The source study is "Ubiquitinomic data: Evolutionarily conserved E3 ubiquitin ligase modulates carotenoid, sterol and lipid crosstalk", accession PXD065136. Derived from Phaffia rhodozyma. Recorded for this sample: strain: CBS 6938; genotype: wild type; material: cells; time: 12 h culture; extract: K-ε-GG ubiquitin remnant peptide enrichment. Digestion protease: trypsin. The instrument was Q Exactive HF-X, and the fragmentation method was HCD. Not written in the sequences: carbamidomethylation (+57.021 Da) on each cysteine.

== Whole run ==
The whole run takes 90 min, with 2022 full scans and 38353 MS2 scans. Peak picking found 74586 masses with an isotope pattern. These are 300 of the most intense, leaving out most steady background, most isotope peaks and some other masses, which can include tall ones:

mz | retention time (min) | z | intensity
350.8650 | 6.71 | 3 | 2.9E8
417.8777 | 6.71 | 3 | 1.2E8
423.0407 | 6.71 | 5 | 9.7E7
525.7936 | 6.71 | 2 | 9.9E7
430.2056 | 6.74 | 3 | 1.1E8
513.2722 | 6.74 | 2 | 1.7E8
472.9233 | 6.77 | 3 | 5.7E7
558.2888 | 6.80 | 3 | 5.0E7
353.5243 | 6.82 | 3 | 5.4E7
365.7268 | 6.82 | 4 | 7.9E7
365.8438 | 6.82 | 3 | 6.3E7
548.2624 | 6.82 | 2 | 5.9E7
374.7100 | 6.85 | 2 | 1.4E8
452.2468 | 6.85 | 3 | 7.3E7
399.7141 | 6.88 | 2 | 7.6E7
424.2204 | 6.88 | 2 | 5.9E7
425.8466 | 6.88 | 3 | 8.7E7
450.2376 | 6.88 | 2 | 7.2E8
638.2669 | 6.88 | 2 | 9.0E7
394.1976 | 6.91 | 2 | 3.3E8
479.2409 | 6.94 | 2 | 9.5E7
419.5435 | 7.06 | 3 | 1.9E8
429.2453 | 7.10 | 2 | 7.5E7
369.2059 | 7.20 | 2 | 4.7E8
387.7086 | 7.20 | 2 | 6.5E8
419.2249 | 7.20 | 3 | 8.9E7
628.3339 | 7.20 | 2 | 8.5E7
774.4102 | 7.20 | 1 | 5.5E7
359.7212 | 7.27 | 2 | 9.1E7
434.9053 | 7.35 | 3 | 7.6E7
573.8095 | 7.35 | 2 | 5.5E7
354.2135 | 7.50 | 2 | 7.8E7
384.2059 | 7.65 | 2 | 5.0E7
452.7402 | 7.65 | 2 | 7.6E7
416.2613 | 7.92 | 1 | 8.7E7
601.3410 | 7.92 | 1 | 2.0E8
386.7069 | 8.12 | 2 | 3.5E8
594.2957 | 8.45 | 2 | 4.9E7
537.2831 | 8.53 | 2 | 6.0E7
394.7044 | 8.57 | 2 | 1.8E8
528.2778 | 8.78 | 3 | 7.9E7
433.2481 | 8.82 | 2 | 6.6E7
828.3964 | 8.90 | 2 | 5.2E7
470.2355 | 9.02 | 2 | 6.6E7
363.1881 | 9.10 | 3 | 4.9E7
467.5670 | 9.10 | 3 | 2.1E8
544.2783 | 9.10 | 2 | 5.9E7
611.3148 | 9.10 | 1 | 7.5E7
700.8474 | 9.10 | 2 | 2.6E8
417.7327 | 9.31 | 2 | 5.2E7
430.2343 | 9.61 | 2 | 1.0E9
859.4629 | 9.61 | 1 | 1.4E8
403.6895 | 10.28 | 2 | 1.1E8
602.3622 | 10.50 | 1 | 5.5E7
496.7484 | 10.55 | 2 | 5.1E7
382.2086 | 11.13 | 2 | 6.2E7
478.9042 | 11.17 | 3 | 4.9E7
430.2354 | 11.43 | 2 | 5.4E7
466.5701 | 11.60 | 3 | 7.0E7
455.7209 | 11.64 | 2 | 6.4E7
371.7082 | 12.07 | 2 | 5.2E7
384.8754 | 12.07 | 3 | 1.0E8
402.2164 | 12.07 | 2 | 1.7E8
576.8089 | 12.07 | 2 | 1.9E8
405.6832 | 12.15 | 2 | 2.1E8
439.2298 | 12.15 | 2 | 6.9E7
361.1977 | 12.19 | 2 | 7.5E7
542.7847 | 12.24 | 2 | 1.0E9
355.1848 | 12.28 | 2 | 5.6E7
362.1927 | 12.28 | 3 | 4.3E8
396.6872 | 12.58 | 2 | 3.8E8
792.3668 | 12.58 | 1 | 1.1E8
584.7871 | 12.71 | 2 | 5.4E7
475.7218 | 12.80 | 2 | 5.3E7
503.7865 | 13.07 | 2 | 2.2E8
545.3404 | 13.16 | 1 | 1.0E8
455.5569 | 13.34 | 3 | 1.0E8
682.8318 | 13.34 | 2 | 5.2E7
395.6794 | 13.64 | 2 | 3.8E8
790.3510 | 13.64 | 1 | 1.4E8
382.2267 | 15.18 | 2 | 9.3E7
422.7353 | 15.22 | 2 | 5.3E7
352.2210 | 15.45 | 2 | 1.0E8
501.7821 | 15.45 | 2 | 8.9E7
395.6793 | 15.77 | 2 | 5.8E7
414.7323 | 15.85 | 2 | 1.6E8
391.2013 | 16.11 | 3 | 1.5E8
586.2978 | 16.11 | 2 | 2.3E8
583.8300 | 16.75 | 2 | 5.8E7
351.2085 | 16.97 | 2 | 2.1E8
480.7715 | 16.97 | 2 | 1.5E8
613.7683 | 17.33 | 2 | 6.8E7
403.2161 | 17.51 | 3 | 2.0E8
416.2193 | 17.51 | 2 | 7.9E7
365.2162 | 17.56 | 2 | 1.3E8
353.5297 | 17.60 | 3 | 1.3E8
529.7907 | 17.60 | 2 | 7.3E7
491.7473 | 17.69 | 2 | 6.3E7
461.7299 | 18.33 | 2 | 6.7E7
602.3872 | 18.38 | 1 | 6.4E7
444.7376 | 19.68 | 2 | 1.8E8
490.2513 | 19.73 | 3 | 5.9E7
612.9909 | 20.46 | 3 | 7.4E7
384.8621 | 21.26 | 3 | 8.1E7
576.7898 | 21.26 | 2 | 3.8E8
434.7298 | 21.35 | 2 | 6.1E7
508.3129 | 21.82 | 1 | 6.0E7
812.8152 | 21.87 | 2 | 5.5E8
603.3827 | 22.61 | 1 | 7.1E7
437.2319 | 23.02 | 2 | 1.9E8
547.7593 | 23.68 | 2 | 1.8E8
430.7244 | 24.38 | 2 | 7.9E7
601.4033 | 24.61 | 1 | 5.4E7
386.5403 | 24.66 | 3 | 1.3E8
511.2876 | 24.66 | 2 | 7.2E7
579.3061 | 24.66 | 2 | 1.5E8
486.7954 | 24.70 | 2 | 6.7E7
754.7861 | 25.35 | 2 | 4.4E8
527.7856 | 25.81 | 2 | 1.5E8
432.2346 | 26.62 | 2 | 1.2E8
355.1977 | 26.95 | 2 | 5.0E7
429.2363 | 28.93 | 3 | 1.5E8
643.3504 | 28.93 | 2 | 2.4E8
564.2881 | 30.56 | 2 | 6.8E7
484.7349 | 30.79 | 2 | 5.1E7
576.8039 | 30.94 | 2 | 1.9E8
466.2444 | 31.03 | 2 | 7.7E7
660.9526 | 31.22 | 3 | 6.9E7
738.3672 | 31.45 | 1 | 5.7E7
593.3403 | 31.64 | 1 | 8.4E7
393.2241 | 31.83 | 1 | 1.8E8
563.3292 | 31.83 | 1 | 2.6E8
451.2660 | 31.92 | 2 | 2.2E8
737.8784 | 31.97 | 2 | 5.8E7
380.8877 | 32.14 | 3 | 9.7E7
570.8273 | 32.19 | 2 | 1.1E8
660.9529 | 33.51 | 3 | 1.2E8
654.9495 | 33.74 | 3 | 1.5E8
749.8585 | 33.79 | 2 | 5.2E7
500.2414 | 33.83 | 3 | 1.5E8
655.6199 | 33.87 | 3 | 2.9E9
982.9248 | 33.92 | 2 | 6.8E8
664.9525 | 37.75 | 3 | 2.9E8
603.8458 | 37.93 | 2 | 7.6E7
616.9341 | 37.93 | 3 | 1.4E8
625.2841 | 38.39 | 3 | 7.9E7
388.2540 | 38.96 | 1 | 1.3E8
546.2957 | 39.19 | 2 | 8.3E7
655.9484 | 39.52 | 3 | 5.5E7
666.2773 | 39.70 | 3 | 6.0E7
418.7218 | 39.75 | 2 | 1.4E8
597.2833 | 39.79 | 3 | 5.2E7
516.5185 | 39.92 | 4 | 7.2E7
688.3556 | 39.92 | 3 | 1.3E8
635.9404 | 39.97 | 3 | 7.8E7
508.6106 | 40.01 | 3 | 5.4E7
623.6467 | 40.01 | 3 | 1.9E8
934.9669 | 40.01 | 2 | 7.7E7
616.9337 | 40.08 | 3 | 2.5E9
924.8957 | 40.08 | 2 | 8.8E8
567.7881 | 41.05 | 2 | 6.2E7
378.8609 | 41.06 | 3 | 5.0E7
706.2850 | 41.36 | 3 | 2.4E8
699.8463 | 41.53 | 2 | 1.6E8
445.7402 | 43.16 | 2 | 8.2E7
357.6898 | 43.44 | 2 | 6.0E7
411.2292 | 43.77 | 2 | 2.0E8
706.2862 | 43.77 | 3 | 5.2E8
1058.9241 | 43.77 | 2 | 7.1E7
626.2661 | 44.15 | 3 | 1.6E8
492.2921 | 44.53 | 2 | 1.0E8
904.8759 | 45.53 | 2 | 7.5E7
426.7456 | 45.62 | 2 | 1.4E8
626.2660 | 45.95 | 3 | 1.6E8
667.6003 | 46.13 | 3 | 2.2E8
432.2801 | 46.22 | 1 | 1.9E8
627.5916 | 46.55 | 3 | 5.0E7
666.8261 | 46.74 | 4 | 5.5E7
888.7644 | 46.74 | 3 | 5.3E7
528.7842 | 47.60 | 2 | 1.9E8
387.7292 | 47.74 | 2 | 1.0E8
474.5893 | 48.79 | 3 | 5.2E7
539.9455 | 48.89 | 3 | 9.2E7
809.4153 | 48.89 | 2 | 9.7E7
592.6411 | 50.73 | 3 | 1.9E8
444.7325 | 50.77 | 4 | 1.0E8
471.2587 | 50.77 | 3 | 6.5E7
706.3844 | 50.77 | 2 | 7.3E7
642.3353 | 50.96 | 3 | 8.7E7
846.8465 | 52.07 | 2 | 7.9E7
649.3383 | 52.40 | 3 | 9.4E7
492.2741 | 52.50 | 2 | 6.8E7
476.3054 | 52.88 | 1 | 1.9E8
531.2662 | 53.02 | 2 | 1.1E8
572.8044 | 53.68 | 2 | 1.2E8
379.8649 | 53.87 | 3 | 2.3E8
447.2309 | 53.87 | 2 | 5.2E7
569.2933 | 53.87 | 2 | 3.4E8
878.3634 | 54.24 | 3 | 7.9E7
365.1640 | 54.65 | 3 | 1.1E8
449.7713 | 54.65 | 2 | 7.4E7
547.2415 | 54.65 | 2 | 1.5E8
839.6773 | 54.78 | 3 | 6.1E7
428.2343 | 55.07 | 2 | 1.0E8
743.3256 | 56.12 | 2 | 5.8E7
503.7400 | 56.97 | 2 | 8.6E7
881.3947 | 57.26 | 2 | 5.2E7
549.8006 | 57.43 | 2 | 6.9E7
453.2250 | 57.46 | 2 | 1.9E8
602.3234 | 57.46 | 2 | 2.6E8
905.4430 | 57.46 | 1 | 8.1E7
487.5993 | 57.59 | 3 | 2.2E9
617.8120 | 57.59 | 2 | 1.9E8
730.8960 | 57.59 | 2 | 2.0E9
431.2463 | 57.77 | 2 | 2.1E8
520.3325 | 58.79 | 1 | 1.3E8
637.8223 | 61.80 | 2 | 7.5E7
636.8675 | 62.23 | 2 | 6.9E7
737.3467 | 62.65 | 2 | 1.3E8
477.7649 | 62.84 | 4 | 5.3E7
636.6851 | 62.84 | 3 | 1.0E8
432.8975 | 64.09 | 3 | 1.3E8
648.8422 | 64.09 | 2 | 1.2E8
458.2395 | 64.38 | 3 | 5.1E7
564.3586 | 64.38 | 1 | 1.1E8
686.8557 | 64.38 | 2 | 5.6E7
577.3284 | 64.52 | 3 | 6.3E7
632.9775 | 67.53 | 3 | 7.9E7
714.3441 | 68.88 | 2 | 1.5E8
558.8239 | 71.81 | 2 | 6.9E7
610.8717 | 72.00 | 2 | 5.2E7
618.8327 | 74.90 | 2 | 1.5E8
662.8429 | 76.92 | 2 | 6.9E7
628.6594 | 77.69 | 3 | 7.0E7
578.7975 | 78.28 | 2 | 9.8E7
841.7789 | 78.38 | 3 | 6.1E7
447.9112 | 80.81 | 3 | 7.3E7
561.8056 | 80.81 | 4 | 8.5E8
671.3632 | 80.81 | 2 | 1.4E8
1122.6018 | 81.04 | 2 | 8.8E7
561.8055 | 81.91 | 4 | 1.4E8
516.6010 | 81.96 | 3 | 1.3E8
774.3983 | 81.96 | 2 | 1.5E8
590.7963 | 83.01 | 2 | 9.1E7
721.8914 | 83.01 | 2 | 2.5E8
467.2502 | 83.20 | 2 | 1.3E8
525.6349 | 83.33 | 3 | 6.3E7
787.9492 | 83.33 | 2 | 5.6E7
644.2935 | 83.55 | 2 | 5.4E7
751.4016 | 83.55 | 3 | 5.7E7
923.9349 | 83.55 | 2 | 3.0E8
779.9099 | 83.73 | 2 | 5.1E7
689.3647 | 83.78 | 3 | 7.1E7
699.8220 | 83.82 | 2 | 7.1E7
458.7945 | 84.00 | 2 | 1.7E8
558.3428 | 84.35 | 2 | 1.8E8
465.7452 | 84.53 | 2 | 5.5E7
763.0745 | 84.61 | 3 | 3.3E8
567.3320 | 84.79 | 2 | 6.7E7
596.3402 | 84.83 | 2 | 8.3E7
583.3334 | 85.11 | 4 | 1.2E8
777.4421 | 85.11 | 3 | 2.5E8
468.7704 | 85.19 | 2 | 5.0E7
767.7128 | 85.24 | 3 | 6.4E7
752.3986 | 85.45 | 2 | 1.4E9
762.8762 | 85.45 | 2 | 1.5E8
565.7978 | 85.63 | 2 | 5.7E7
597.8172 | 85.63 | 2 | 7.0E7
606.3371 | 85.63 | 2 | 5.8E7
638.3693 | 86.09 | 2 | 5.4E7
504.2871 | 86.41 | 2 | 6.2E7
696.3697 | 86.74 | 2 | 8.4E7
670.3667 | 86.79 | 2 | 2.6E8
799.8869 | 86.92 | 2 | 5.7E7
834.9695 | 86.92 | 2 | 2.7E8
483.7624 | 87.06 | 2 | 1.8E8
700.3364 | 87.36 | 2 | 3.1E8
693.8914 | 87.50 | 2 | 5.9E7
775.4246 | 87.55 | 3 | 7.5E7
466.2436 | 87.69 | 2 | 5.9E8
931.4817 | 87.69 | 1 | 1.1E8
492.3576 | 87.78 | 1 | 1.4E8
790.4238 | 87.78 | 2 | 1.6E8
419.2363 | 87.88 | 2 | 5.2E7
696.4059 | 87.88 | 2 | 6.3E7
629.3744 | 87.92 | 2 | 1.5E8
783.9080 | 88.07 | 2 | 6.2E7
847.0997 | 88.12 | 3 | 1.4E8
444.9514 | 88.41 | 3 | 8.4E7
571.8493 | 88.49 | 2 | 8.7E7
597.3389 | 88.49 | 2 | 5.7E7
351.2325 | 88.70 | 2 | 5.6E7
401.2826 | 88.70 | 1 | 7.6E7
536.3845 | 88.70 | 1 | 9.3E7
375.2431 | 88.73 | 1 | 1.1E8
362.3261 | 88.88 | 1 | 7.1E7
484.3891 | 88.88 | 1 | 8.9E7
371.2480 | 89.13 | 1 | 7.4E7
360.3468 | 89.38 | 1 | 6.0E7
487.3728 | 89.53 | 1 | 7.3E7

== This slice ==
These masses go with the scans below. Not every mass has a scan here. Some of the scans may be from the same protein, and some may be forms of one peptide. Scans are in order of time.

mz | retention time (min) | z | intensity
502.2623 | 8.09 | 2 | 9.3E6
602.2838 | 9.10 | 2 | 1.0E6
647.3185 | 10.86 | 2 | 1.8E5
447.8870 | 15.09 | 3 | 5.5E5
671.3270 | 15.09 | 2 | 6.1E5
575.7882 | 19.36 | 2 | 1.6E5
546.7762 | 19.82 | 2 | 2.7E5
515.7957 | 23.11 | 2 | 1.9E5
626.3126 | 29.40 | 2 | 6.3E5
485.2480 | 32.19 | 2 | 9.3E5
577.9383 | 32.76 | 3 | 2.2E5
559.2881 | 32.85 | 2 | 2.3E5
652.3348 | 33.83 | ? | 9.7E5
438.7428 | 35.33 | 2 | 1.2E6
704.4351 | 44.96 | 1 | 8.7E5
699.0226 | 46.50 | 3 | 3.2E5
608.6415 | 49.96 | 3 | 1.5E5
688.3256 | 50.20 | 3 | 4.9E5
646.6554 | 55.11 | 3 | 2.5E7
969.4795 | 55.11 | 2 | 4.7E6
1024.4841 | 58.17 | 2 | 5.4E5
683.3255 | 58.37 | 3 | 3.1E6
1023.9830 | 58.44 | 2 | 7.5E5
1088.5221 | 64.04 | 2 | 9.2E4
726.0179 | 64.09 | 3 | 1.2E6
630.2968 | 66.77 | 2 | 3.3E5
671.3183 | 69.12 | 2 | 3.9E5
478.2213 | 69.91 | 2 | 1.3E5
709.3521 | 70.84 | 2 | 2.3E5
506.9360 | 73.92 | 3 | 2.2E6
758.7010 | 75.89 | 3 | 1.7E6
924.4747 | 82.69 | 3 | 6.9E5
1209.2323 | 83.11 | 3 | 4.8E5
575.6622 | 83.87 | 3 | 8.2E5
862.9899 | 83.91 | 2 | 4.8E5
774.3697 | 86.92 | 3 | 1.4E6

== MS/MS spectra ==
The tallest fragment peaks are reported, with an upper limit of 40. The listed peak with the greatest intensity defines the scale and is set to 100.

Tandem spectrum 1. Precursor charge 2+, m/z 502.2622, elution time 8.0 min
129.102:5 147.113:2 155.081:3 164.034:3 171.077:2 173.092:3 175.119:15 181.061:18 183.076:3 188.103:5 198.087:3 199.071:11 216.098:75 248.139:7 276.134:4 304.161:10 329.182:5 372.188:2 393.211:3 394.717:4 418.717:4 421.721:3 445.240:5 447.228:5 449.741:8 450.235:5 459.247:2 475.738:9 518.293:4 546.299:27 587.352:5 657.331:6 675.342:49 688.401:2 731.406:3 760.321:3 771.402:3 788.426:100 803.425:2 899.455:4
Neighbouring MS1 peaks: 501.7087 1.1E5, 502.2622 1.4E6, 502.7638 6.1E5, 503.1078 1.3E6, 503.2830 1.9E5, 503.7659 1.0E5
Fragment matches:
175.119	y1 +R
304.161	y2 +E
546.299	y3 +K(gg)
675.342	y4 +E
788.426	y5 +L
394.717	y5^2
216.098	b2 +SQ
329.182	b3 +L
657.331	y4-18
771.402	y5-17
899.455	y6-17
449.741	y6-18^2
450.235	y6-17^2
198.087	b2-18
199.071	b2-17
188.103	a2
372.188	internal EK(gg)
Likeliest peptide: SQLEK(gg)ER
P(correct): 0.85

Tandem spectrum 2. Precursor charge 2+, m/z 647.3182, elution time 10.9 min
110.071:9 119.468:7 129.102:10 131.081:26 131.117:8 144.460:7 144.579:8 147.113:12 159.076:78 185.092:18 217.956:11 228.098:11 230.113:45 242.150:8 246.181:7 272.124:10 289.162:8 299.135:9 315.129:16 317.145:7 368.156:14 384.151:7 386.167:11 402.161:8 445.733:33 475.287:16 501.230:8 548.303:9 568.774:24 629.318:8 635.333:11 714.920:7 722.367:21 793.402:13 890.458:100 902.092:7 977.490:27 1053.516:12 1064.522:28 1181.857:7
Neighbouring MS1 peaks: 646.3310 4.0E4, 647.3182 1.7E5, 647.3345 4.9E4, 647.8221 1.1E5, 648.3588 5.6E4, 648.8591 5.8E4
Fragment matches:
147.113	y1 +K
246.181	y2 +V
548.303	y5 +SQS
635.333	y6 +S
722.367	y7 +S
793.402	y8 +A
890.458	y9 +P
445.733	y9^2
977.490	y10 +S
1064.522	y11 +S
159.076	b2 +SA
230.113	b3 +A
317.145	b4 +S
501.230	b6 +SP
129.102	y1-18
299.135	b4-18
386.167	b5-18
131.081	a2
185.092	internal SP
272.124	internal SSP
Likeliest peptide: SAASSPASSSQSVK
P(correct): 0.99

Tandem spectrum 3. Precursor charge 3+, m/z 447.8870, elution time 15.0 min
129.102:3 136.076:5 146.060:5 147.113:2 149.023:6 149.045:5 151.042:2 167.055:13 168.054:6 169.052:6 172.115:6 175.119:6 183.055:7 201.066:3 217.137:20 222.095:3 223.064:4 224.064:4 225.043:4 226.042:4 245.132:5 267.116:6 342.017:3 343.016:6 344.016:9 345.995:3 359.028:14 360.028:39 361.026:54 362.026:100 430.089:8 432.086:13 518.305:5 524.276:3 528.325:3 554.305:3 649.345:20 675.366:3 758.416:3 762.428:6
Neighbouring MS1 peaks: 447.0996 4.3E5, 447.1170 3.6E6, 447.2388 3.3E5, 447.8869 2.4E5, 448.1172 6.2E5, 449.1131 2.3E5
Fragment matches:
147.113	y1 +K
528.325	y4 +QRP
758.416	y6 +TE
524.276	y9^2 +TST
129.102	y1-18
267.116	a2
136.076	imm Y
Likeliest peptide: MYTSTTEQRPK
P(correct): 0.90

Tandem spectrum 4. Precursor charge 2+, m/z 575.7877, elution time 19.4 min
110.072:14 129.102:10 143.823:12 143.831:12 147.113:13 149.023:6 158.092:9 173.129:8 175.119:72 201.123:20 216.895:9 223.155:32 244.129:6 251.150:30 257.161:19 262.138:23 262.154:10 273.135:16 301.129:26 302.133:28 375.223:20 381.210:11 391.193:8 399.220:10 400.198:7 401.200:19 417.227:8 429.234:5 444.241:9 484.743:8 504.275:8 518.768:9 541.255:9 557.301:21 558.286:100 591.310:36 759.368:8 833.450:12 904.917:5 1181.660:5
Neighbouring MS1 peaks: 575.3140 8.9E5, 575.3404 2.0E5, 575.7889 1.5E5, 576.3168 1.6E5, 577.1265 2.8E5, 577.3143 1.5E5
Fragment matches:
175.119	y1 +R
262.154	y2 +S
391.193	y3 +E
504.275	y4 +L
591.310	y5 +S
833.450	y6 +K(gg)
417.227	y6^2
158.092	y1-17
244.129	y4-17^2
Likeliest peptide: (ac)-SSTK(gg)SLESR
P(correct): 0.90

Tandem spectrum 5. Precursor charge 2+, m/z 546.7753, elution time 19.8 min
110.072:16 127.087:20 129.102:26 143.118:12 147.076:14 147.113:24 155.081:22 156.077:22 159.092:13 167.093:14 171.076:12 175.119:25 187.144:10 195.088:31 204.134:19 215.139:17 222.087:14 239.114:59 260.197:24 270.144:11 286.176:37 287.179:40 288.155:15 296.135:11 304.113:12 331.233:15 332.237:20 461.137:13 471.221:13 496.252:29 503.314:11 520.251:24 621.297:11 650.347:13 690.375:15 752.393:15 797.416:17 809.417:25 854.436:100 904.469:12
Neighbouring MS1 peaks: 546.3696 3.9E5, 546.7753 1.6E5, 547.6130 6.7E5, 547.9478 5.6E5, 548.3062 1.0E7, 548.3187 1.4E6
Fragment matches:
175.119	y1 +R
650.347	y6
797.416	y7 +F
854.436	y8 +G
496.252	y9^2 +H
239.114	b2 +TH
296.135	b3 +G
110.072	imm H
Likeliest peptide: THGFTTSSVR
P(correct): 0.90

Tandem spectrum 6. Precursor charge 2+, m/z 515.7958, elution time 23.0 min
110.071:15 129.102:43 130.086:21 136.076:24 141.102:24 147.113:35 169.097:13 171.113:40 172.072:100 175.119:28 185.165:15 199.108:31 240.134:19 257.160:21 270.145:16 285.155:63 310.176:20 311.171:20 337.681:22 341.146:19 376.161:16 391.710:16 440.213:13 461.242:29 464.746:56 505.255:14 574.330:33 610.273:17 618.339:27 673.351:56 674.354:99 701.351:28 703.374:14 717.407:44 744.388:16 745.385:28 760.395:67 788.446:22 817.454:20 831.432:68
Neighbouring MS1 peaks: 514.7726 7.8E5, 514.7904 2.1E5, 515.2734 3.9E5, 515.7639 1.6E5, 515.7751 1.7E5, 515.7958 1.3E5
Fragment matches:
175.119	y1 +R
505.255	y4 +LCG
618.339	y5 +I
717.407	y6 +V
788.446	y7 +A
Likeliest peptide: K(gg)AVILCGR
P(correct): 0.90

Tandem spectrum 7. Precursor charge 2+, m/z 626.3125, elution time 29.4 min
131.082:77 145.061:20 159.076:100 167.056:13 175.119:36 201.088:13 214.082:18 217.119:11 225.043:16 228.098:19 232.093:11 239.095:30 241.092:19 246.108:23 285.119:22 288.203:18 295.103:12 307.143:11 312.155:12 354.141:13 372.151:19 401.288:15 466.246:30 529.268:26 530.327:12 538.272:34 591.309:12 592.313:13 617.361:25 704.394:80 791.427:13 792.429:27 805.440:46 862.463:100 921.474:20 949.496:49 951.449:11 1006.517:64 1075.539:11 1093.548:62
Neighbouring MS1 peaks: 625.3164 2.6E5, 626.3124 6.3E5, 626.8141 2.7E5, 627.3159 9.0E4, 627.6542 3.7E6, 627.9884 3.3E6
Fragment matches:
175.119	y1 +R
288.203	y2 +L
401.288	y3 +I
530.327	y4 +E
617.361	y5 +S
704.394	y6 +S
805.440	y7 +T
862.463	y8 +G
949.496	y9 +S
1006.517	y10 +G
1093.548	y11 +S
159.076	b2 +SA
246.108	b3 +S
466.246	y9-18^2
1075.539	y11-18
538.272	y11-18^2
228.098	b3-18
285.119	b4-18
372.151	b5-18
131.082	a2
145.061	internal SG
214.082	internal SGS-18
232.093	internal SGS
Likeliest peptide: SASGSGTSSEILR
P(correct): 0.99

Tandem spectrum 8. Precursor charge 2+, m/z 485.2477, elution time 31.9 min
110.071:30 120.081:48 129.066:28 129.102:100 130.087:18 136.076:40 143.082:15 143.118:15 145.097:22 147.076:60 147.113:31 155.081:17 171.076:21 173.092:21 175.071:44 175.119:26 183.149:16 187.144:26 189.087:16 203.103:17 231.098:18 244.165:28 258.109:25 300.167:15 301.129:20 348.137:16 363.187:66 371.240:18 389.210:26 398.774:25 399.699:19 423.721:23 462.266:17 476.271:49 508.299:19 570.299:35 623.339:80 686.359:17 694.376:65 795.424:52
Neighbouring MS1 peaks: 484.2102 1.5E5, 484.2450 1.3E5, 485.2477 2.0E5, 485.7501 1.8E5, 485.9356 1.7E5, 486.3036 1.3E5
Fragment matches:
147.113	y1 +K
363.187	y3 +SE
476.271	y4 +I
623.339	y5 +F
694.376	y6 +A
795.424	y7 +T
175.071	b2 +SS
129.102	y1-18
130.087	y1-17
389.210	y7-18^2
258.109	b3-18
147.076	a2
145.097	internal TA-28
155.081	internal TA-18
171.076	internal ST-18
173.092	internal TA
189.087	internal ST
120.081	imm F
Likeliest peptide: SSTAFISEK
P(correct): 0.99

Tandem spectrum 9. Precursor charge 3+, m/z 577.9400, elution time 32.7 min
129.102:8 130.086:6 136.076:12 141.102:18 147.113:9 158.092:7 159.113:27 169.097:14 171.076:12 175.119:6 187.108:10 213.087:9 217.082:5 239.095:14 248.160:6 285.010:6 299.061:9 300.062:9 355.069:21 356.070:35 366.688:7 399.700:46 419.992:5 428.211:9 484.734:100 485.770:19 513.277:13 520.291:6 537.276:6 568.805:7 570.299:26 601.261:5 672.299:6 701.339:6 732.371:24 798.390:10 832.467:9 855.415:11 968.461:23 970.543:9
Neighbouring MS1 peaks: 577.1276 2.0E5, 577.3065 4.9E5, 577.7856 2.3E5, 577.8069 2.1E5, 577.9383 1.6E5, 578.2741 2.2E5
Fragment matches:
147.113	y1 +K
520.291	y3 +MK(gg)
732.371	y5 +PD
366.688	y5^2
169.097	b2 +AP
672.299	b7
129.102	y1-18
130.086	y1-17
141.102	a2
136.076	imm Y
Likeliest peptide: APPAYGDAQEPDMK(gg)K
P(correct): 0.80

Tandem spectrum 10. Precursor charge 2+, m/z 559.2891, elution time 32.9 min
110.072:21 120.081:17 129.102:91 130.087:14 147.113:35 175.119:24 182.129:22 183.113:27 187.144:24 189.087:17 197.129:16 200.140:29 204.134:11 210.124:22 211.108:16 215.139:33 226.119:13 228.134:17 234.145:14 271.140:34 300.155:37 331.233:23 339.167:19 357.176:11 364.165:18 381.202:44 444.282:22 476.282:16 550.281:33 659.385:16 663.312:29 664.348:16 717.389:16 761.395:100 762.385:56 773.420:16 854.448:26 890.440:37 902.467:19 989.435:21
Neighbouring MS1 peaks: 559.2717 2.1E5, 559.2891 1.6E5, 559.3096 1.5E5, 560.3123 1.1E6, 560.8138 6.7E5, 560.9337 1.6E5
Fragment matches:
175.119	y1 +R
476.282	y4 +TTV
664.348	y6 +GM
761.395	y7 +P
381.202	y7^2
890.440	y8 +E
228.134	b2 +QV
357.176	b3 +E
210.124	b2-18
211.108	b2-17
339.167	b3-18
200.140	a2
550.281	p-18^2
Likeliest peptide: QVEPGMTTVR
P(correct): 0.90

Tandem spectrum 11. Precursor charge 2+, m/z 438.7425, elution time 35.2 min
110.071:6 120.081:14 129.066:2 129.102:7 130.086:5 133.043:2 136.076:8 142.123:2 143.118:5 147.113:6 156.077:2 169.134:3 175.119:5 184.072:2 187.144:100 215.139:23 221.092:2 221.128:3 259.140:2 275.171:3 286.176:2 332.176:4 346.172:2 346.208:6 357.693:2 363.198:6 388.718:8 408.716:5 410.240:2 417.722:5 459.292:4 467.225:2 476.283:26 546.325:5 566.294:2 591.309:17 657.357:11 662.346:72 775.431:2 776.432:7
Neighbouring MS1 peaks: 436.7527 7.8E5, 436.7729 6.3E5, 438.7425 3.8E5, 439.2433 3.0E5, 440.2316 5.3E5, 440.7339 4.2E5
Fragment matches:
175.119	y1 +R
363.198	y3 +ST
476.283	y4 +L
591.309	y5 +D
662.346	y6 +A
775.431	y7 +L
215.139	b2 +TL
286.176	b3 +A
259.140	y2-17
346.172	y3-17
187.144	a2
Likeliest peptide: TLADLSTR
P(correct): 0.99

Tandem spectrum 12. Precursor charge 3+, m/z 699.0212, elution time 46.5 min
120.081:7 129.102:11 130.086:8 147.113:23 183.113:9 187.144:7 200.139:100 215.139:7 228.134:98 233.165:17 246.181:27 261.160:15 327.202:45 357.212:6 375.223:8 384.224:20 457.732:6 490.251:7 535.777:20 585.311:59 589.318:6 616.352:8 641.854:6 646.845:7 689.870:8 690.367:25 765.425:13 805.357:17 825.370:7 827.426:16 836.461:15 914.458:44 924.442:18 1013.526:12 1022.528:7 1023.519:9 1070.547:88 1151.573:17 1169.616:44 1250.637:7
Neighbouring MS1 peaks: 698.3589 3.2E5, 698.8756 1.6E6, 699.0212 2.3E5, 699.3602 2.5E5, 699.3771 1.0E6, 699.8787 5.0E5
Fragment matches: none
Likeliest peptide: no confident match

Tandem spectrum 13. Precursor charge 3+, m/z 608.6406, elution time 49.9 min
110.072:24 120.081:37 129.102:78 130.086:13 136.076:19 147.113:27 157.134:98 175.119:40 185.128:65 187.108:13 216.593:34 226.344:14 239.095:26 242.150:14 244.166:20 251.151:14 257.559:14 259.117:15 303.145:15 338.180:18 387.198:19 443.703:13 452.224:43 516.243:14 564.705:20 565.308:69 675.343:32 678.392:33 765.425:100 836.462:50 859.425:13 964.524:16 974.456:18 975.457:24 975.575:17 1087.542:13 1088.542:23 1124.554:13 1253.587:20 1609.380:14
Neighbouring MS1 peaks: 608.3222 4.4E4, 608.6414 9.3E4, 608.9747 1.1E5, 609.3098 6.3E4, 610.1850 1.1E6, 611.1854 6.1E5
Fragment matches:
175.119	y1 +R
338.180	y2 +Y
452.224	y3 +N
565.308	y4 +I
678.392	y5 +L
765.425	y6 +S
836.462	y7 +A
964.524	y8 +Q
1124.554	y9 +C
1253.587	y10 +E
136.076	imm Y
Likeliest peptide: NLASGKECQASLINYR
P(correct): 0.99

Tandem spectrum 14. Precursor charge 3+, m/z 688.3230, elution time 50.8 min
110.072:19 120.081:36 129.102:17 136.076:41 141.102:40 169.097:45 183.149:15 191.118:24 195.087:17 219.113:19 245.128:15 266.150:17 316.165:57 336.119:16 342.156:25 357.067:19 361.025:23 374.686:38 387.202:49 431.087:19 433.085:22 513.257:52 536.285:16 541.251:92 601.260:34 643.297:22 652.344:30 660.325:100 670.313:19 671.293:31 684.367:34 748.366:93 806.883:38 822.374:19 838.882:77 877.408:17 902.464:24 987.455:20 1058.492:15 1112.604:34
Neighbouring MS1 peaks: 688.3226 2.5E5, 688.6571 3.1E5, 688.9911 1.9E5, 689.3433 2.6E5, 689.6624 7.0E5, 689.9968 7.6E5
Fragment matches:
536.285	y3 +M(ox)K(gg)K
748.366	y5 +PD
374.686	y5^2
877.408	y6 +E
838.882	y14^2
169.097	b2 +AP
316.165	b3 +F
387.202	b4 +A
652.344	b7 +PPA
987.455	b10 +YGD
1058.492	b11 +A
129.102	y1-18
684.367	y5-64
806.883	y14-64^2
141.102	a2
191.118	internal FA-28
219.113	internal FA
245.128	internal PF
266.150	internal APP
336.119	internal YGD
601.260	internal PPAYGD
120.081	imm F
136.076	imm Y
Likeliest peptide: APFAPPAYGDAQEPDM(ox)K(gg)K
P(correct): 0.95

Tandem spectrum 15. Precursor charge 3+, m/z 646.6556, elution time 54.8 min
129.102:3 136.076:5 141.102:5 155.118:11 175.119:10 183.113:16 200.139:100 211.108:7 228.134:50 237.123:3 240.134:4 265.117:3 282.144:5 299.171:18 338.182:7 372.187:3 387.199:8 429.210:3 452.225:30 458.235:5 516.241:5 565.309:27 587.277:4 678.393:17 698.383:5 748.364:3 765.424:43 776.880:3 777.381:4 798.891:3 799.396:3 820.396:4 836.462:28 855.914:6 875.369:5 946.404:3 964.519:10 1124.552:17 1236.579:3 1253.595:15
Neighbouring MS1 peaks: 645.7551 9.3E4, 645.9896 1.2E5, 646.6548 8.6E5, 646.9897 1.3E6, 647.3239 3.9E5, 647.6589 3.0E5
Against scan 13, this peptide measures about 114.05 Da heavier. The peaks in common include scan 13's y3, y4, y5, y6, y7, y8, y9 and y10.
Fragment matches:
175.119	y1 +R
338.182	y2 +Y
452.225	y3 +N
565.309	y4 +I
678.393	y5 +L
765.424	y6 +S
836.462	y7 +A
964.519	y8 +Q
1124.552	y9 +C
1253.595	y10 +E
748.364	y11^2 +K(gg)
776.880	y12^2 +G
820.396	y13^2 +S
855.914	y14^2 +A
228.134	b2 +NL
299.171	b3 +A
1236.579	y10-17
211.108	b2-17
282.144	b3-17
200.139	a2
372.187	internal K(gg)E
387.199	internal SGK(gg)
429.210	internal GK(gg)E
458.235	internal ASGK(gg)
516.241	internal SGK(gg)E
136.076	imm Y
777.381	y12^2 iso1
Likeliest peptide: NLASGK(gg)ECQASLINYR
P(correct): 0.99

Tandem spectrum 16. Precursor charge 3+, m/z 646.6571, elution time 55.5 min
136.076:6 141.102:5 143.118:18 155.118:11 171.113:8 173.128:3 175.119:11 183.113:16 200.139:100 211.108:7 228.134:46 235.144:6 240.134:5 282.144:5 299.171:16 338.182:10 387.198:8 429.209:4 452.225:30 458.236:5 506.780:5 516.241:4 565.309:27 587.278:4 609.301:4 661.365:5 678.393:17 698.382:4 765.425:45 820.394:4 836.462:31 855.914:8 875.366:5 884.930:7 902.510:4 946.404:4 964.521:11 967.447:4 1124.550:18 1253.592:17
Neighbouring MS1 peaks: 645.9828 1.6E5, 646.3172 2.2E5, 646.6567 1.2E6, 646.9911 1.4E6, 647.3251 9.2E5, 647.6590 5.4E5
The same precursor as scan 15. Shared peaks include scan 15's y5, y6, y7, y8, y9, y10, y13^2 and y14^2.
Fragment matches:
175.119	y1 +R
338.182	y2 +Y
452.225	y3 +N
565.309	y4 +I
678.393	y5 +L
765.425	y6 +S
836.462	y7 +A
964.521	y8 +Q
1124.550	y9 +C
1253.592	y10 +E
820.394	y13^2 +SGK(gg)
855.914	y14^2 +A
228.134	b2 +NL
299.171	b3 +A
661.365	y5-17
211.108	b2-17
282.144	b3-17
200.139	a2
387.198	internal SGK(gg)
429.209	internal GK(gg)E
458.236	internal ASGK(gg)
516.241	internal SGK(gg)E
136.076	imm Y
Likeliest peptide: NLASGK(gg)ECQASLINYR
P(correct): 0.99

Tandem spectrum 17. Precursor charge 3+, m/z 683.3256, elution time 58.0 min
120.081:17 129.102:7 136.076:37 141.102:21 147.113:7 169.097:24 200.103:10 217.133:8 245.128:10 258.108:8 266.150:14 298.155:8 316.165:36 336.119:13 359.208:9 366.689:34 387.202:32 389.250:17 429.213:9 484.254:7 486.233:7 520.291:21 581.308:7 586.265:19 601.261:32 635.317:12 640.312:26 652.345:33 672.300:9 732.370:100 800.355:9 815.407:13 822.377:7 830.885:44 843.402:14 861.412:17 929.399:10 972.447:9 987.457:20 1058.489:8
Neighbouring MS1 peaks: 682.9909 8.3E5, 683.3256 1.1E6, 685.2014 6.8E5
Fragment matches:
147.113	y1 +K
389.250	y2 +K(gg)
520.291	y3 +M
635.317	y4 +D
732.370	y5 +P
366.689	y5^2
861.412	y6 +E
830.885	y14^2
169.097	b2 +AP
316.165	b3 +F
387.202	b4 +A
484.254	b5 +P
581.308	b6 +P
652.345	b7 +A
815.407	b8 +Y
987.457	b10 +GD
1058.489	b11 +A
129.102	y1-18
843.402	y6-18
972.447	y7-17
486.233	y7-18^2
822.377	y14-17^2
298.155	b3-18
141.102	a2
359.208	a4
200.103	internal AQ
217.133	internal PF-28
245.128	internal PF
258.108	internal QE
266.150	internal APP
336.119	internal YGD
429.213	internal PPAY
586.265	internal PDMK(gg)
601.261	internal PPAYGD
120.081	imm F
136.076	imm Y
Likeliest peptide: APFAPPAYGDAQEPDMK(gg)K picked at isotope +1
P(correct): 0.99

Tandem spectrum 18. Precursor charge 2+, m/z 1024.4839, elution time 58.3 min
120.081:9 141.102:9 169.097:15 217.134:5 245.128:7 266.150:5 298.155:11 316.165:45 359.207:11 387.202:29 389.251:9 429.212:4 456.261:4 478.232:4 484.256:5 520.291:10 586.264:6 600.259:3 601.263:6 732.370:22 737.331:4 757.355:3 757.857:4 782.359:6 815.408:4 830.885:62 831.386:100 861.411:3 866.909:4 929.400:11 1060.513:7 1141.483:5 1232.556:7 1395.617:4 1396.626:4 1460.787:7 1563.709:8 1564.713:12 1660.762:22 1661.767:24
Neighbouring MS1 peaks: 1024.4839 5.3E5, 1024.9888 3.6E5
Fragment matches:
389.251	y2 +K(gg)K
520.291	y3 +M
732.370	y5 +PD
861.411	y6 +E
1060.513	y8 +AQ
1232.556	y10 +GD
1395.617	y11 +Y
1563.709	y13 +PA
782.359	y13^2
1660.762	y14 +P
830.885	y14^2
169.097	b2 +AP
316.165	b3 +F
387.202	b4 +A
484.256	b5 +P
815.408	b8 +PAY
298.155	b3-18
141.102	a2
359.207	a4
456.261	a5
217.134	internal PF-28
245.128	internal PF
266.150	internal APP
429.212	internal PPAY
586.264	internal PDMK(gg)
601.263	internal PPAYGD
120.081	imm F
831.386	y14^2 iso1
1396.626	y11 iso1
1564.713	y13 iso1
1661.767	y14 iso1
Likeliest peptide: APFAPPAYGDAQEPDMK(gg)K picked at isotope +1
P(correct): 0.95
Could also be: APFAPPAYGDAQEPDMKK(gg) picked at isotope +1 (0.05)
The doubt is over which residue is modified.

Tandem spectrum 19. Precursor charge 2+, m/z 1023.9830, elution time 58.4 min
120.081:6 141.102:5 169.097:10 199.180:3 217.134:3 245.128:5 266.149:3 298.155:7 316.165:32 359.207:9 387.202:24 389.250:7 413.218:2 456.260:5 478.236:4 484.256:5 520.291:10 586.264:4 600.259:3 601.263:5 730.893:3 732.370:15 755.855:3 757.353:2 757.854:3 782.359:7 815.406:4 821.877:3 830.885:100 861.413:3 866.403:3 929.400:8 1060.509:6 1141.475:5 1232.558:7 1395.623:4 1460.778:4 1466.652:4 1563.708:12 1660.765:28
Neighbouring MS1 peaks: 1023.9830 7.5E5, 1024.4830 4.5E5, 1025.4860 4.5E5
Compared with scan 14, this peptide measures about 16.00 Da lighter. The peaks in common include scan 14's b2, b3 and b4. Shifted by that mass, divided by the ion's charge: scan 14's y3 to 520.291, y5 to 732.370, y6 to 861.413, y14^2 to 830.885.
Fragment matches:
389.250	y2 +K(gg)K
520.291	y3 +M
732.370	y5 +PD
861.413	y6 +E
1060.509	y8 +AQ
1232.558	y10 +GD
1395.623	y11 +Y
1466.652	y12 +A
1563.708	y13 +P
782.359	y13^2
1660.765	y14 +P
830.885	y14^2
866.403	y15^2 +A
169.097	b2 +AP
316.165	b3 +F
387.202	b4 +A
484.256	b5 +P
815.406	b8 +PAY
821.877	y14-18^2
298.155	b3-18
141.102	a2
359.207	a4
456.260	a5
217.134	internal PF-28
245.128	internal PF
266.149	internal APP
413.218	internal PFAP
586.264	internal PDMK(gg)
601.263	internal PPAYGD
120.081	imm F
Likeliest peptide: APFAPPAYGDAQEPDMK(gg)K
P(correct): 0.98

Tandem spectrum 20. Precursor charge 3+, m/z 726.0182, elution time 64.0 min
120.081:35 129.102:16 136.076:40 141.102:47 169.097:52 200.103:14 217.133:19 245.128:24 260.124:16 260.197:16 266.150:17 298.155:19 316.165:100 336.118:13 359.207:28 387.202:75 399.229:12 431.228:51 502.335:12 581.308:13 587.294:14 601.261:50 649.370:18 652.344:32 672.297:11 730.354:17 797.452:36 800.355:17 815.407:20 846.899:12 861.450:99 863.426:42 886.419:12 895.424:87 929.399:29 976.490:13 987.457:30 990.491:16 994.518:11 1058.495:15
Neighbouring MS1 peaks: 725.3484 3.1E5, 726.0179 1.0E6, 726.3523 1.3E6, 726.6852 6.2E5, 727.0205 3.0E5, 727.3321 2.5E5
Against scan 14, this peptide measures about 113.09 Da heavier. Shared peaks include scan 14's b2, b3, b4, b7, b10 and b11. Moved by the same mass, divided by the ion's charge: that scan's y3 to 649.370 (y4 here), y5 to 861.450 (y6 here), y5^2 to 431.228 (y6^2 here), y6 to 990.491 (y7 here), y14^2 to 895.424 (y15^2 here).
Fragment matches:
260.197	y2 +KL
502.335	y3 +K(gg)
649.370	y4 +M(ox)
861.450	y6 +PD
431.228	y6^2
990.491	y7 +E
846.899	y14^2
895.424	y15^2 +P
169.097	b2 +AP
316.165	b3 +F
387.202	b4 +A
581.308	b6 +PP
652.344	b7 +A
815.407	b8 +Y
987.457	b10 +GD
1058.495	b11 +A
797.452	y6-64
399.229	y6-64^2
863.426	y15-64^2
886.419	y15-18^2
298.155	b3-18
141.102	a2
359.207	a4
200.103	internal AQ
217.133	internal PF-28
245.128	internal PF
266.150	internal APP
336.118	internal YGD
601.261	internal PPAYGD
730.354	internal PDM(ox)K(gg)K
120.081	imm F
136.076	imm Y
Likeliest peptide: APFAPPAYGDAQEPDM(ox)K(gg)KL
P(correct): 0.85
Could also be: APFAPPAYGDAQEPDM(ox)KK(gg)L (0.10)
The doubt is over which residue is modified.

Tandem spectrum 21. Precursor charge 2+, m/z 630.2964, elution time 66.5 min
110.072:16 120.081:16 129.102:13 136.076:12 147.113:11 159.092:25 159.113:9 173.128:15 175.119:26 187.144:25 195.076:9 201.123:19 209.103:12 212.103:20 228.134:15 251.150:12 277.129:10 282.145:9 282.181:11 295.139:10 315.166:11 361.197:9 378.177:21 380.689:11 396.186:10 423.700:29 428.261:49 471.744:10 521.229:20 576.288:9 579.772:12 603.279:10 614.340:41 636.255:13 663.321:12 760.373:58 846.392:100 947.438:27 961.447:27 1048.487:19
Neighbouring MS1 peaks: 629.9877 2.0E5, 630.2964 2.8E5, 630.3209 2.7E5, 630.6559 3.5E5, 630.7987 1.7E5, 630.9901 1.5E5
Fragment matches:
175.119	y1 +R
361.197	y2 +W
521.229	y3 +C
636.255	y4 +D
846.392	y6 +PL
423.700	y6^2
947.438	y7 +T
1048.487	y8 +T
212.103	b2 +NP
195.076	b2-17
295.139	b3-18
396.186	b4-18
159.092	imm W
Likeliest peptide: NPTTPLDCWR
P(correct): 0.99

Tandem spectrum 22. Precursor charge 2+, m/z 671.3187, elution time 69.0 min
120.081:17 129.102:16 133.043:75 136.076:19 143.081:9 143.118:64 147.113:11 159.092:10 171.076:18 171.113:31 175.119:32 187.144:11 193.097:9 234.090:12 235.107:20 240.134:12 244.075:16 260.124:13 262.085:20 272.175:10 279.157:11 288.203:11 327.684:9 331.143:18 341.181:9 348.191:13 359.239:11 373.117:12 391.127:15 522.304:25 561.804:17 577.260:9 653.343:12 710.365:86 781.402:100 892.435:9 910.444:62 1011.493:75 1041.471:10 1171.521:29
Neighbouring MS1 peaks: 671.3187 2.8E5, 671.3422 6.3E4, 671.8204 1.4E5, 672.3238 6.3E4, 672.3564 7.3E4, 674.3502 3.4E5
Fragment matches:
175.119	y1 +R
288.203	y2 +L
359.239	y3 +A
522.304	y4 +Y
653.343	y5 +M
710.365	y6 +G
781.402	y7 +A
910.444	y8 +E
1011.493	y9 +T
1171.521	y10 +C
171.113	b2 +GI
331.143	b3 +C
892.435	y8-18
577.260	y10-18^2
143.118	a2
234.090	internal CT-28
235.107	internal YA
244.075	internal CT-18
262.085	internal CT
348.191	internal YAL
373.117	internal CTE-18
391.127	internal CTE
133.043	imm C(cam)
136.076	imm Y
Likeliest peptide: GICTEAGMYALR
P(correct): 0.99

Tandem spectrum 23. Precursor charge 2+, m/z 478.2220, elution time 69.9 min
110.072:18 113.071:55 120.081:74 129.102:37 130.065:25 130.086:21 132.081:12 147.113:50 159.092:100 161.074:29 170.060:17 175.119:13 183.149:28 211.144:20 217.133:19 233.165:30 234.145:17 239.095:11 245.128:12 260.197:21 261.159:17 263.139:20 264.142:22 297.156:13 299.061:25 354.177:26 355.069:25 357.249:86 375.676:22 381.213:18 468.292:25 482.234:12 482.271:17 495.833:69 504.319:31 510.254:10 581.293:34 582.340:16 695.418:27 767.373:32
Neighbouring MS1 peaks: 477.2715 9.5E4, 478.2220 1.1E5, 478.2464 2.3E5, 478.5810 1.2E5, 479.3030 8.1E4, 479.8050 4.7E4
Fragment matches:
147.113	y1 +K
234.145	y2 +S
381.213	y3 +F
510.254	y4 +E
581.293	y5 +A
767.373	y6 +W
129.102	y1-18
130.086	y1-17
375.676	y6-17^2
161.074	a2
120.081	imm F
159.092	imm W
Likeliest peptide: GMWAEFSK
P(correct): 0.99

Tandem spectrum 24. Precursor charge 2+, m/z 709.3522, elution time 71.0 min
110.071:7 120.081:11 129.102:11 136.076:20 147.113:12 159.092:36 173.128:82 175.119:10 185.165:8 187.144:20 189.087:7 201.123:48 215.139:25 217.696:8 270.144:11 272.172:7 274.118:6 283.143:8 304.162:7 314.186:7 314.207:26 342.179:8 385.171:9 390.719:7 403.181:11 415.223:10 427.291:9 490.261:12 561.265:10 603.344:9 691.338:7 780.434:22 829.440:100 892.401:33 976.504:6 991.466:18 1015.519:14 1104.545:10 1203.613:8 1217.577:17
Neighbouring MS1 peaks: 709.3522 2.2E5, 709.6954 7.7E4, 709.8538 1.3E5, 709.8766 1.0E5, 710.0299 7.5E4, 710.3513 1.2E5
Fragment matches:
147.113	y1 +K
490.261	y4 +NQT
603.344	y5 +I
829.440	y7 +PE
415.223	y7^2
1015.519	y8 +W
1217.577	y10 +SD
201.123	b2 +SL
403.181	b4 +SD
129.102	y1-18
270.144	b3-18
385.171	b4-18
173.128	a2
159.092	imm W
Likeliest peptide: SLSDWPEINQTK
P(correct): 0.99

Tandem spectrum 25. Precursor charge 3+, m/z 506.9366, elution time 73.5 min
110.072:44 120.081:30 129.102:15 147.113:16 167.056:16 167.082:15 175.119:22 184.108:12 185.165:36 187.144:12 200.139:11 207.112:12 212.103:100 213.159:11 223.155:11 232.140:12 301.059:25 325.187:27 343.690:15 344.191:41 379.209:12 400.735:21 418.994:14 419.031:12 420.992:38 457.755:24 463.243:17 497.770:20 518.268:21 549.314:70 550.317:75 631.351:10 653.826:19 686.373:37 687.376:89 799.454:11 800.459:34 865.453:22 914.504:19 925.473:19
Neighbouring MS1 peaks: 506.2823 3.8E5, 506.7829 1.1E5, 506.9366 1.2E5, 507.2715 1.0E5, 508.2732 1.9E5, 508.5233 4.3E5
Fragment matches:
147.113	y1 +K
653.826	y10^2
213.159	b2 +IV
129.102	y1-18
185.165	a2
120.081	imm F
Likeliest peptide: IVPCDDFVK(gg)ALK
P(correct): 0.55

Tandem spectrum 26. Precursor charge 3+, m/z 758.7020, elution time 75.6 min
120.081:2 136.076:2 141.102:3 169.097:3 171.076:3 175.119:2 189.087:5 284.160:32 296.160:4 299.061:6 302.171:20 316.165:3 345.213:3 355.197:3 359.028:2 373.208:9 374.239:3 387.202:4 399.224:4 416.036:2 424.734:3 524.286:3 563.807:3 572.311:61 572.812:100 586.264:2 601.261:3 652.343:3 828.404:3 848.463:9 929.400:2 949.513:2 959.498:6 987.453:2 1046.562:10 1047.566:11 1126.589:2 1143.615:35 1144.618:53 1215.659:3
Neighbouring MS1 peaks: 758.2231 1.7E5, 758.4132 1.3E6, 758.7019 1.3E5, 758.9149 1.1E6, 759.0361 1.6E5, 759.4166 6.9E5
Fragment matches:
374.239	y2 +K(gg)L
959.498	y6
169.097	b2 +AP
316.165	b3 +F
387.202	b4 +A
652.343	b7 +PPA
987.453	b10 +YGD
141.102	a2
120.081	imm F
136.076	imm Y
Likeliest peptide: APFAPPAYGDAQEPDMK(gg)K(gg)L
P(correct): 0.40

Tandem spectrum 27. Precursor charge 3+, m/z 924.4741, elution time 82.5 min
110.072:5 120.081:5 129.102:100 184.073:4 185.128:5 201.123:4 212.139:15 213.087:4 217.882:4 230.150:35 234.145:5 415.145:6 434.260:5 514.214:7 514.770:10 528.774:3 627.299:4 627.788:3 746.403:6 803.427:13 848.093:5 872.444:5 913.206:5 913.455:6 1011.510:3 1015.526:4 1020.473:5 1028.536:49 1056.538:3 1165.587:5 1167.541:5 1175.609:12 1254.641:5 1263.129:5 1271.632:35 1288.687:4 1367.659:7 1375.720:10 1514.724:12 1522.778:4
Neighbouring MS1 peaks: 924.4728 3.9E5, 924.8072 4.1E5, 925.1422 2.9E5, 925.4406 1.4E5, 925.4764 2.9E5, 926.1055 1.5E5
Fragment matches:
234.145	y2 +SK
434.260	y4 +SL
746.403	y7 +PSQ
803.427	y8 +G
1028.536	y10 +PQ
514.770	y10^2
1175.609	y11 +F
1288.687	y12 +L
1375.720	y13 +S
1522.778	y14 +F
1165.587	y21^2
1271.632	y23^2 +PD
848.093	y23^3
230.150	b2 +TK
872.444	b15^2
129.102	y1-18
1011.510	y10-17
1263.129	y23-17^2
212.139	b2-18
201.123	internal SL
213.087	internal PD
415.145	internal PDSD
514.214	internal PDSDV
627.299	internal PDSDVI
110.072	imm H
120.081	imm F
Likeliest peptide: TKPDSDVIQQHFSLFPQGPSQSLSK
P(correct): 0.90

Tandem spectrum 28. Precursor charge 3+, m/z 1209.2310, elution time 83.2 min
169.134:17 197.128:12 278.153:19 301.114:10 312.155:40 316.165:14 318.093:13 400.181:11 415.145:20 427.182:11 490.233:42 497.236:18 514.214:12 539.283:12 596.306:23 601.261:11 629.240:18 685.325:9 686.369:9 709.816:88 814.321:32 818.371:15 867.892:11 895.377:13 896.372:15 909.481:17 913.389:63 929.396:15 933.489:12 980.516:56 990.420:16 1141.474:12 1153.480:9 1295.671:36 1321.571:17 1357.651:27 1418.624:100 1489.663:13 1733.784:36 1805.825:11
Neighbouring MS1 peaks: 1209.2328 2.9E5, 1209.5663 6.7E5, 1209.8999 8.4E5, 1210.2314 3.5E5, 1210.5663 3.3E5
Fragment matches:
278.153	y2 +MK
490.233	y4 +PD
818.371	y7 +AQE
990.420	y9 +GD
1153.480	y10 +Y
1321.571	y12 +PA
1418.624	y13 +P
709.816	y13^2
1489.663	y14 +A
1733.784	y16 +PF
318.093	b3 +SDD
415.145	b4 +P
514.214	b5 +V
629.240	b6 +D
814.321	b8 +GQ
913.389	b9 +V
601.261	y5-18
895.377	b9-18
169.134	internal PV-28
197.128	internal PV
301.114	internal DGQ
312.155	internal DPV
316.165	internal APF
400.181	internal VDGQ
427.182	internal DDPV
497.236	internal PVDGQ
539.283	internal PVVQD
596.306	internal PVDGQV
896.372	b9-18 iso1
Likeliest peptide: SDDPVDGQVPVVQDAGK(gg)APFAPPAYGDAQEPDMK
P(correct): 0.90

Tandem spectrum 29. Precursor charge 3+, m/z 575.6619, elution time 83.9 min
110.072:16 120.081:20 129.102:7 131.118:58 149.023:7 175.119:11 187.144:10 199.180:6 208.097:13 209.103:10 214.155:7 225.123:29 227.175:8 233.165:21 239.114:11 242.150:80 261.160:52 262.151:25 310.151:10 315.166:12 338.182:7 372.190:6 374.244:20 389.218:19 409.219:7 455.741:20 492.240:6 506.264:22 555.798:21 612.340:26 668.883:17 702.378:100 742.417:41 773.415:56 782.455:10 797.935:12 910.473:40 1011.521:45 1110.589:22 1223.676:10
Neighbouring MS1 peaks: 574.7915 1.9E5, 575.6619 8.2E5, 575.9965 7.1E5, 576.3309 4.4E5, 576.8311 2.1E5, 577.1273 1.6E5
Fragment matches:
175.119	y1 +R
262.151	y2 +S
492.240	y4 +TE
702.378	y6 +PL
773.415	y7 +A
910.473	y8 +H
455.741	y8^2
1011.521	y9 +T
506.264	y9^2
1110.589	y10 +V
555.798	y10^2
1223.676	y11 +I
612.340	y11^2
668.883	y12^2 +L
742.417	y13^2 +F
242.150	b2 +LQ
389.218	b3 +F
797.935	y14-17^2
225.123	b2-17
372.190	b3-17
214.155	a2
199.180	internal LI-28
209.103	internal HA
227.175	internal LI
233.165	internal FL-28
239.114	internal TH
261.160	internal FL
310.151	internal THA
338.182	internal VTH
374.244	internal FLI
409.219	internal VTHA
110.072	imm H
120.081	imm F
Likeliest peptide: LQFLIVTHAPLTESR
P(correct): 0.99

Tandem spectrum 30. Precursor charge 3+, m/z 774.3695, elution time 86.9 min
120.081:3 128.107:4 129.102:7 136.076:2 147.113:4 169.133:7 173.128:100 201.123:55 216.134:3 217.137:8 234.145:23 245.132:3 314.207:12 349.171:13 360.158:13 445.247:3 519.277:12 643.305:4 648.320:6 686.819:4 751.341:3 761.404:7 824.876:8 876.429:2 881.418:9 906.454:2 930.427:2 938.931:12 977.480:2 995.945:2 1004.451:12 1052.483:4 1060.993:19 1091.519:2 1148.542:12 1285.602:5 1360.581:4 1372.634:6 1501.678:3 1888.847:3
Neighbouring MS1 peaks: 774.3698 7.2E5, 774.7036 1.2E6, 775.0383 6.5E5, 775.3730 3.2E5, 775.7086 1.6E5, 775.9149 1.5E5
Fragment matches:
147.113	y1 +K
234.145	y2 +S
349.171	y3 +D
519.277	y5 +GI
648.320	y6 +E
761.404	y7 +I
876.429	y8 +D
977.480	y9 +T
1091.519	y10 +N
1148.542	y11 +G
1285.602	y12 +H
643.305	y12^2
1372.634	y13 +S
686.819	y13^2
1501.678	y14 +E
751.341	y14^2
824.876	y15^2 +F
881.418	y16^2 +L
938.931	y17^2 +D
1004.451	y18^2 +M
1060.993	y19^2 +L
201.123	b2 +TV
314.207	b3 +L
445.247	b4 +M
930.427	b17^2
129.102	y1-18
216.134	y2-18
995.945	y18-17^2
1052.483	y19-17^2
173.128	a2
217.137	internal LM-28
245.132	internal LM
360.158	internal LMD
120.081	imm F
Likeliest peptide: TVLMDLFESHGNTDIEGIDSK
P(correct): 0.99

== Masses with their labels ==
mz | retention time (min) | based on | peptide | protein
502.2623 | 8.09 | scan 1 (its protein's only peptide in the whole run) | SQLEK(gg)ER | IQ motif, EF-hand binding site (A0A0F7SRY8) (rests on one peptide)
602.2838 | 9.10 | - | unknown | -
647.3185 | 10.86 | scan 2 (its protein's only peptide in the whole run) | SAASSPASSSQSVK | Uncharacterized conserved protein (A0A0F7SP82) (rests on one peptide)
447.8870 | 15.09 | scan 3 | MYTSTTEQRPK | HMGS
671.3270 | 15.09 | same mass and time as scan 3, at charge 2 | MYTSTTEQRPK | HMGS
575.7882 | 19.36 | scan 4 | (ac)-SSTK(gg)SLESR | Prefoldin subunit 6, KE2 family (A0A0F7SR19)
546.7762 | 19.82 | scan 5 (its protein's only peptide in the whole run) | THGFTTSSVR | Stress-activated MAP kinase-interacting protein, Sin1p (A0A0F7SJM6) (rests on one peptide)
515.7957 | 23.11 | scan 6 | K(gg)AVILCGR | White collar 1 protein (A0A0F7SES9)
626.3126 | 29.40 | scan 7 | SASGSGTSSEILR | DUF1690 domain-containing protein (A0A0F7SPE5)
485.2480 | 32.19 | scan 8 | SSTAFISEK | HMGS
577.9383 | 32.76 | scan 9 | APPAYGDAQEPDMK(gg)K (uncertain) | Apc amino acid permease (A0A0F7SPS4), if the peptide is right
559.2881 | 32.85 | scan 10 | QVEPGMTTVR | HMGS
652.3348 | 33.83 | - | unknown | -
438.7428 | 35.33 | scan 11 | TLADLSTR | Prefoldin subunit 6, KE2 family (A0A0F7SR19)
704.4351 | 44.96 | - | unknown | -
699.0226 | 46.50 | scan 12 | unknown | -
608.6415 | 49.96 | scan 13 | NLASGKECQASLINYR | White collar 1 protein (A0A0F7SES9)
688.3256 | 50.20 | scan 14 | APFAPPAYGDAQEPDM(ox)K(gg)K | Apc amino acid permease (A0A0F7SPS4)
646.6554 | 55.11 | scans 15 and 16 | NLASGK(gg)ECQASLINYR | White collar 1 protein (A0A0F7SES9)
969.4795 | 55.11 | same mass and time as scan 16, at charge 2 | NLASGK(gg)ECQASLINYR | White collar 1 protein (A0A0F7SES9)
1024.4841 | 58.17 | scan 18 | APFAPPAYGDAQEPDMK(gg)K picked at isotope +1 (site uncertain) | Apc amino acid permease (A0A0F7SPS4)
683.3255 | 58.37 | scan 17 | APFAPPAYGDAQEPDMK(gg)K picked at isotope +1 | Apc amino acid permease (A0A0F7SPS4)
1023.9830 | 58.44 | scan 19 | APFAPPAYGDAQEPDMK(gg)K | Apc amino acid permease (A0A0F7SPS4)
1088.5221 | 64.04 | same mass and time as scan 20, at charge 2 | APFAPPAYGDAQEPDM(ox)K(gg)KL (site uncertain) | Apc amino acid permease (A0A0F7SPS4)
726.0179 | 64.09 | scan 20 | APFAPPAYGDAQEPDM(ox)K(gg)KL (site uncertain) | Apc amino acid permease (A0A0F7SPS4)
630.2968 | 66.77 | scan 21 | NPTTPLDCWR | DUF1690 domain-containing protein (A0A0F7SPE5)
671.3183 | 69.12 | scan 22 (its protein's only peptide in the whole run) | GICTEAGMYALR | 26S proteasome regulatory subunit 8 homolog (A0A0F7SMV9) (rests on one peptide)
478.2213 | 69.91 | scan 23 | GMWAEFSK | Thioredoxin-like fold (A0A0F7SXF3)
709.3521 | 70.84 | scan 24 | SLSDWPEINQTK | DUF1690 domain-containing protein (A0A0F7SPE5)
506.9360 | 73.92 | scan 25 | IVPCDDFVK(gg)ALK (uncertain) | HMGS, if the peptide is right
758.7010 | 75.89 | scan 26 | APFAPPAYGDAQEPDMK(gg)K(gg)L (only a guess) | Apc amino acid permease (A0A0F7SPS4), if the peptide is right
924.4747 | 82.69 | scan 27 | TKPDSDVIQQHFSLFPQGPSQSLSK | Thioredoxin-like fold (A0A0F7SXF3)
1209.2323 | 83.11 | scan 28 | SDDPVDGQVPVVQDAGK(gg)APFAPPAYGDAQEPDMK | Apc amino acid permease (A0A0F7SPS4)
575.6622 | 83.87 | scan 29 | LQFLIVTHAPLTESR | Thioredoxin-like fold (A0A0F7SXF3)
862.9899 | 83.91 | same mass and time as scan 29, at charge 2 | LQFLIVTHAPLTESR | Thioredoxin-like fold (A0A0F7SXF3)
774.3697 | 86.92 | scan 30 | TVLMDLFESHGNTDIEGIDSK | HMGS

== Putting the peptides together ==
- Scans 3, 8, 10 and 30: 4 peptides of Hydroxymethylglutaryl-CoA synthase (HMGS, A0A0F7SNN4, Phaffia rhodozyma). These scans cover residues 1-11, 102-122, 332-341 and 392-400 of its 467 residues. Scan 25 may belong here too.
- Scans 4 and 11: 2 peptides of Prefoldin subunit 6, KE2 family (A0A0F7SR19, Phaffia rhodozyma). These scans cover residues 2-10 and 95-102 of its 121 residues.
- Scans 6, 13, 15 and 16: 2 peptides of White collar 1 protein (A0A0F7SES9, Phaffia rhodozyma). These scans cover residues 418-433 and 650-657 of its 1118 residues.
- Scans 7, 21 and 24: 3 peptides of DUF1690 domain-containing protein (A0A0F7SPE5, Phaffia rhodozyma). These scans cover residues 93-105, 123-134 and 144-153 of its 174 residues.
- Scans 14, 17, 18, 19, 20 and 28: 3 peptides of Apc amino acid permease (A0A0F7SPS4, Phaffia rhodozyma). These scans cover residues 527-562 of its 562 residues. Scans 9 and 26 may belong here too.
- Scans 23, 27 and 29: 3 peptides of Thioredoxin-like fold (A0A0F7SXF3, Phaffia rhodozyma). These scans cover residues 85-99, 120-144 and 161-168 of its 224 residues.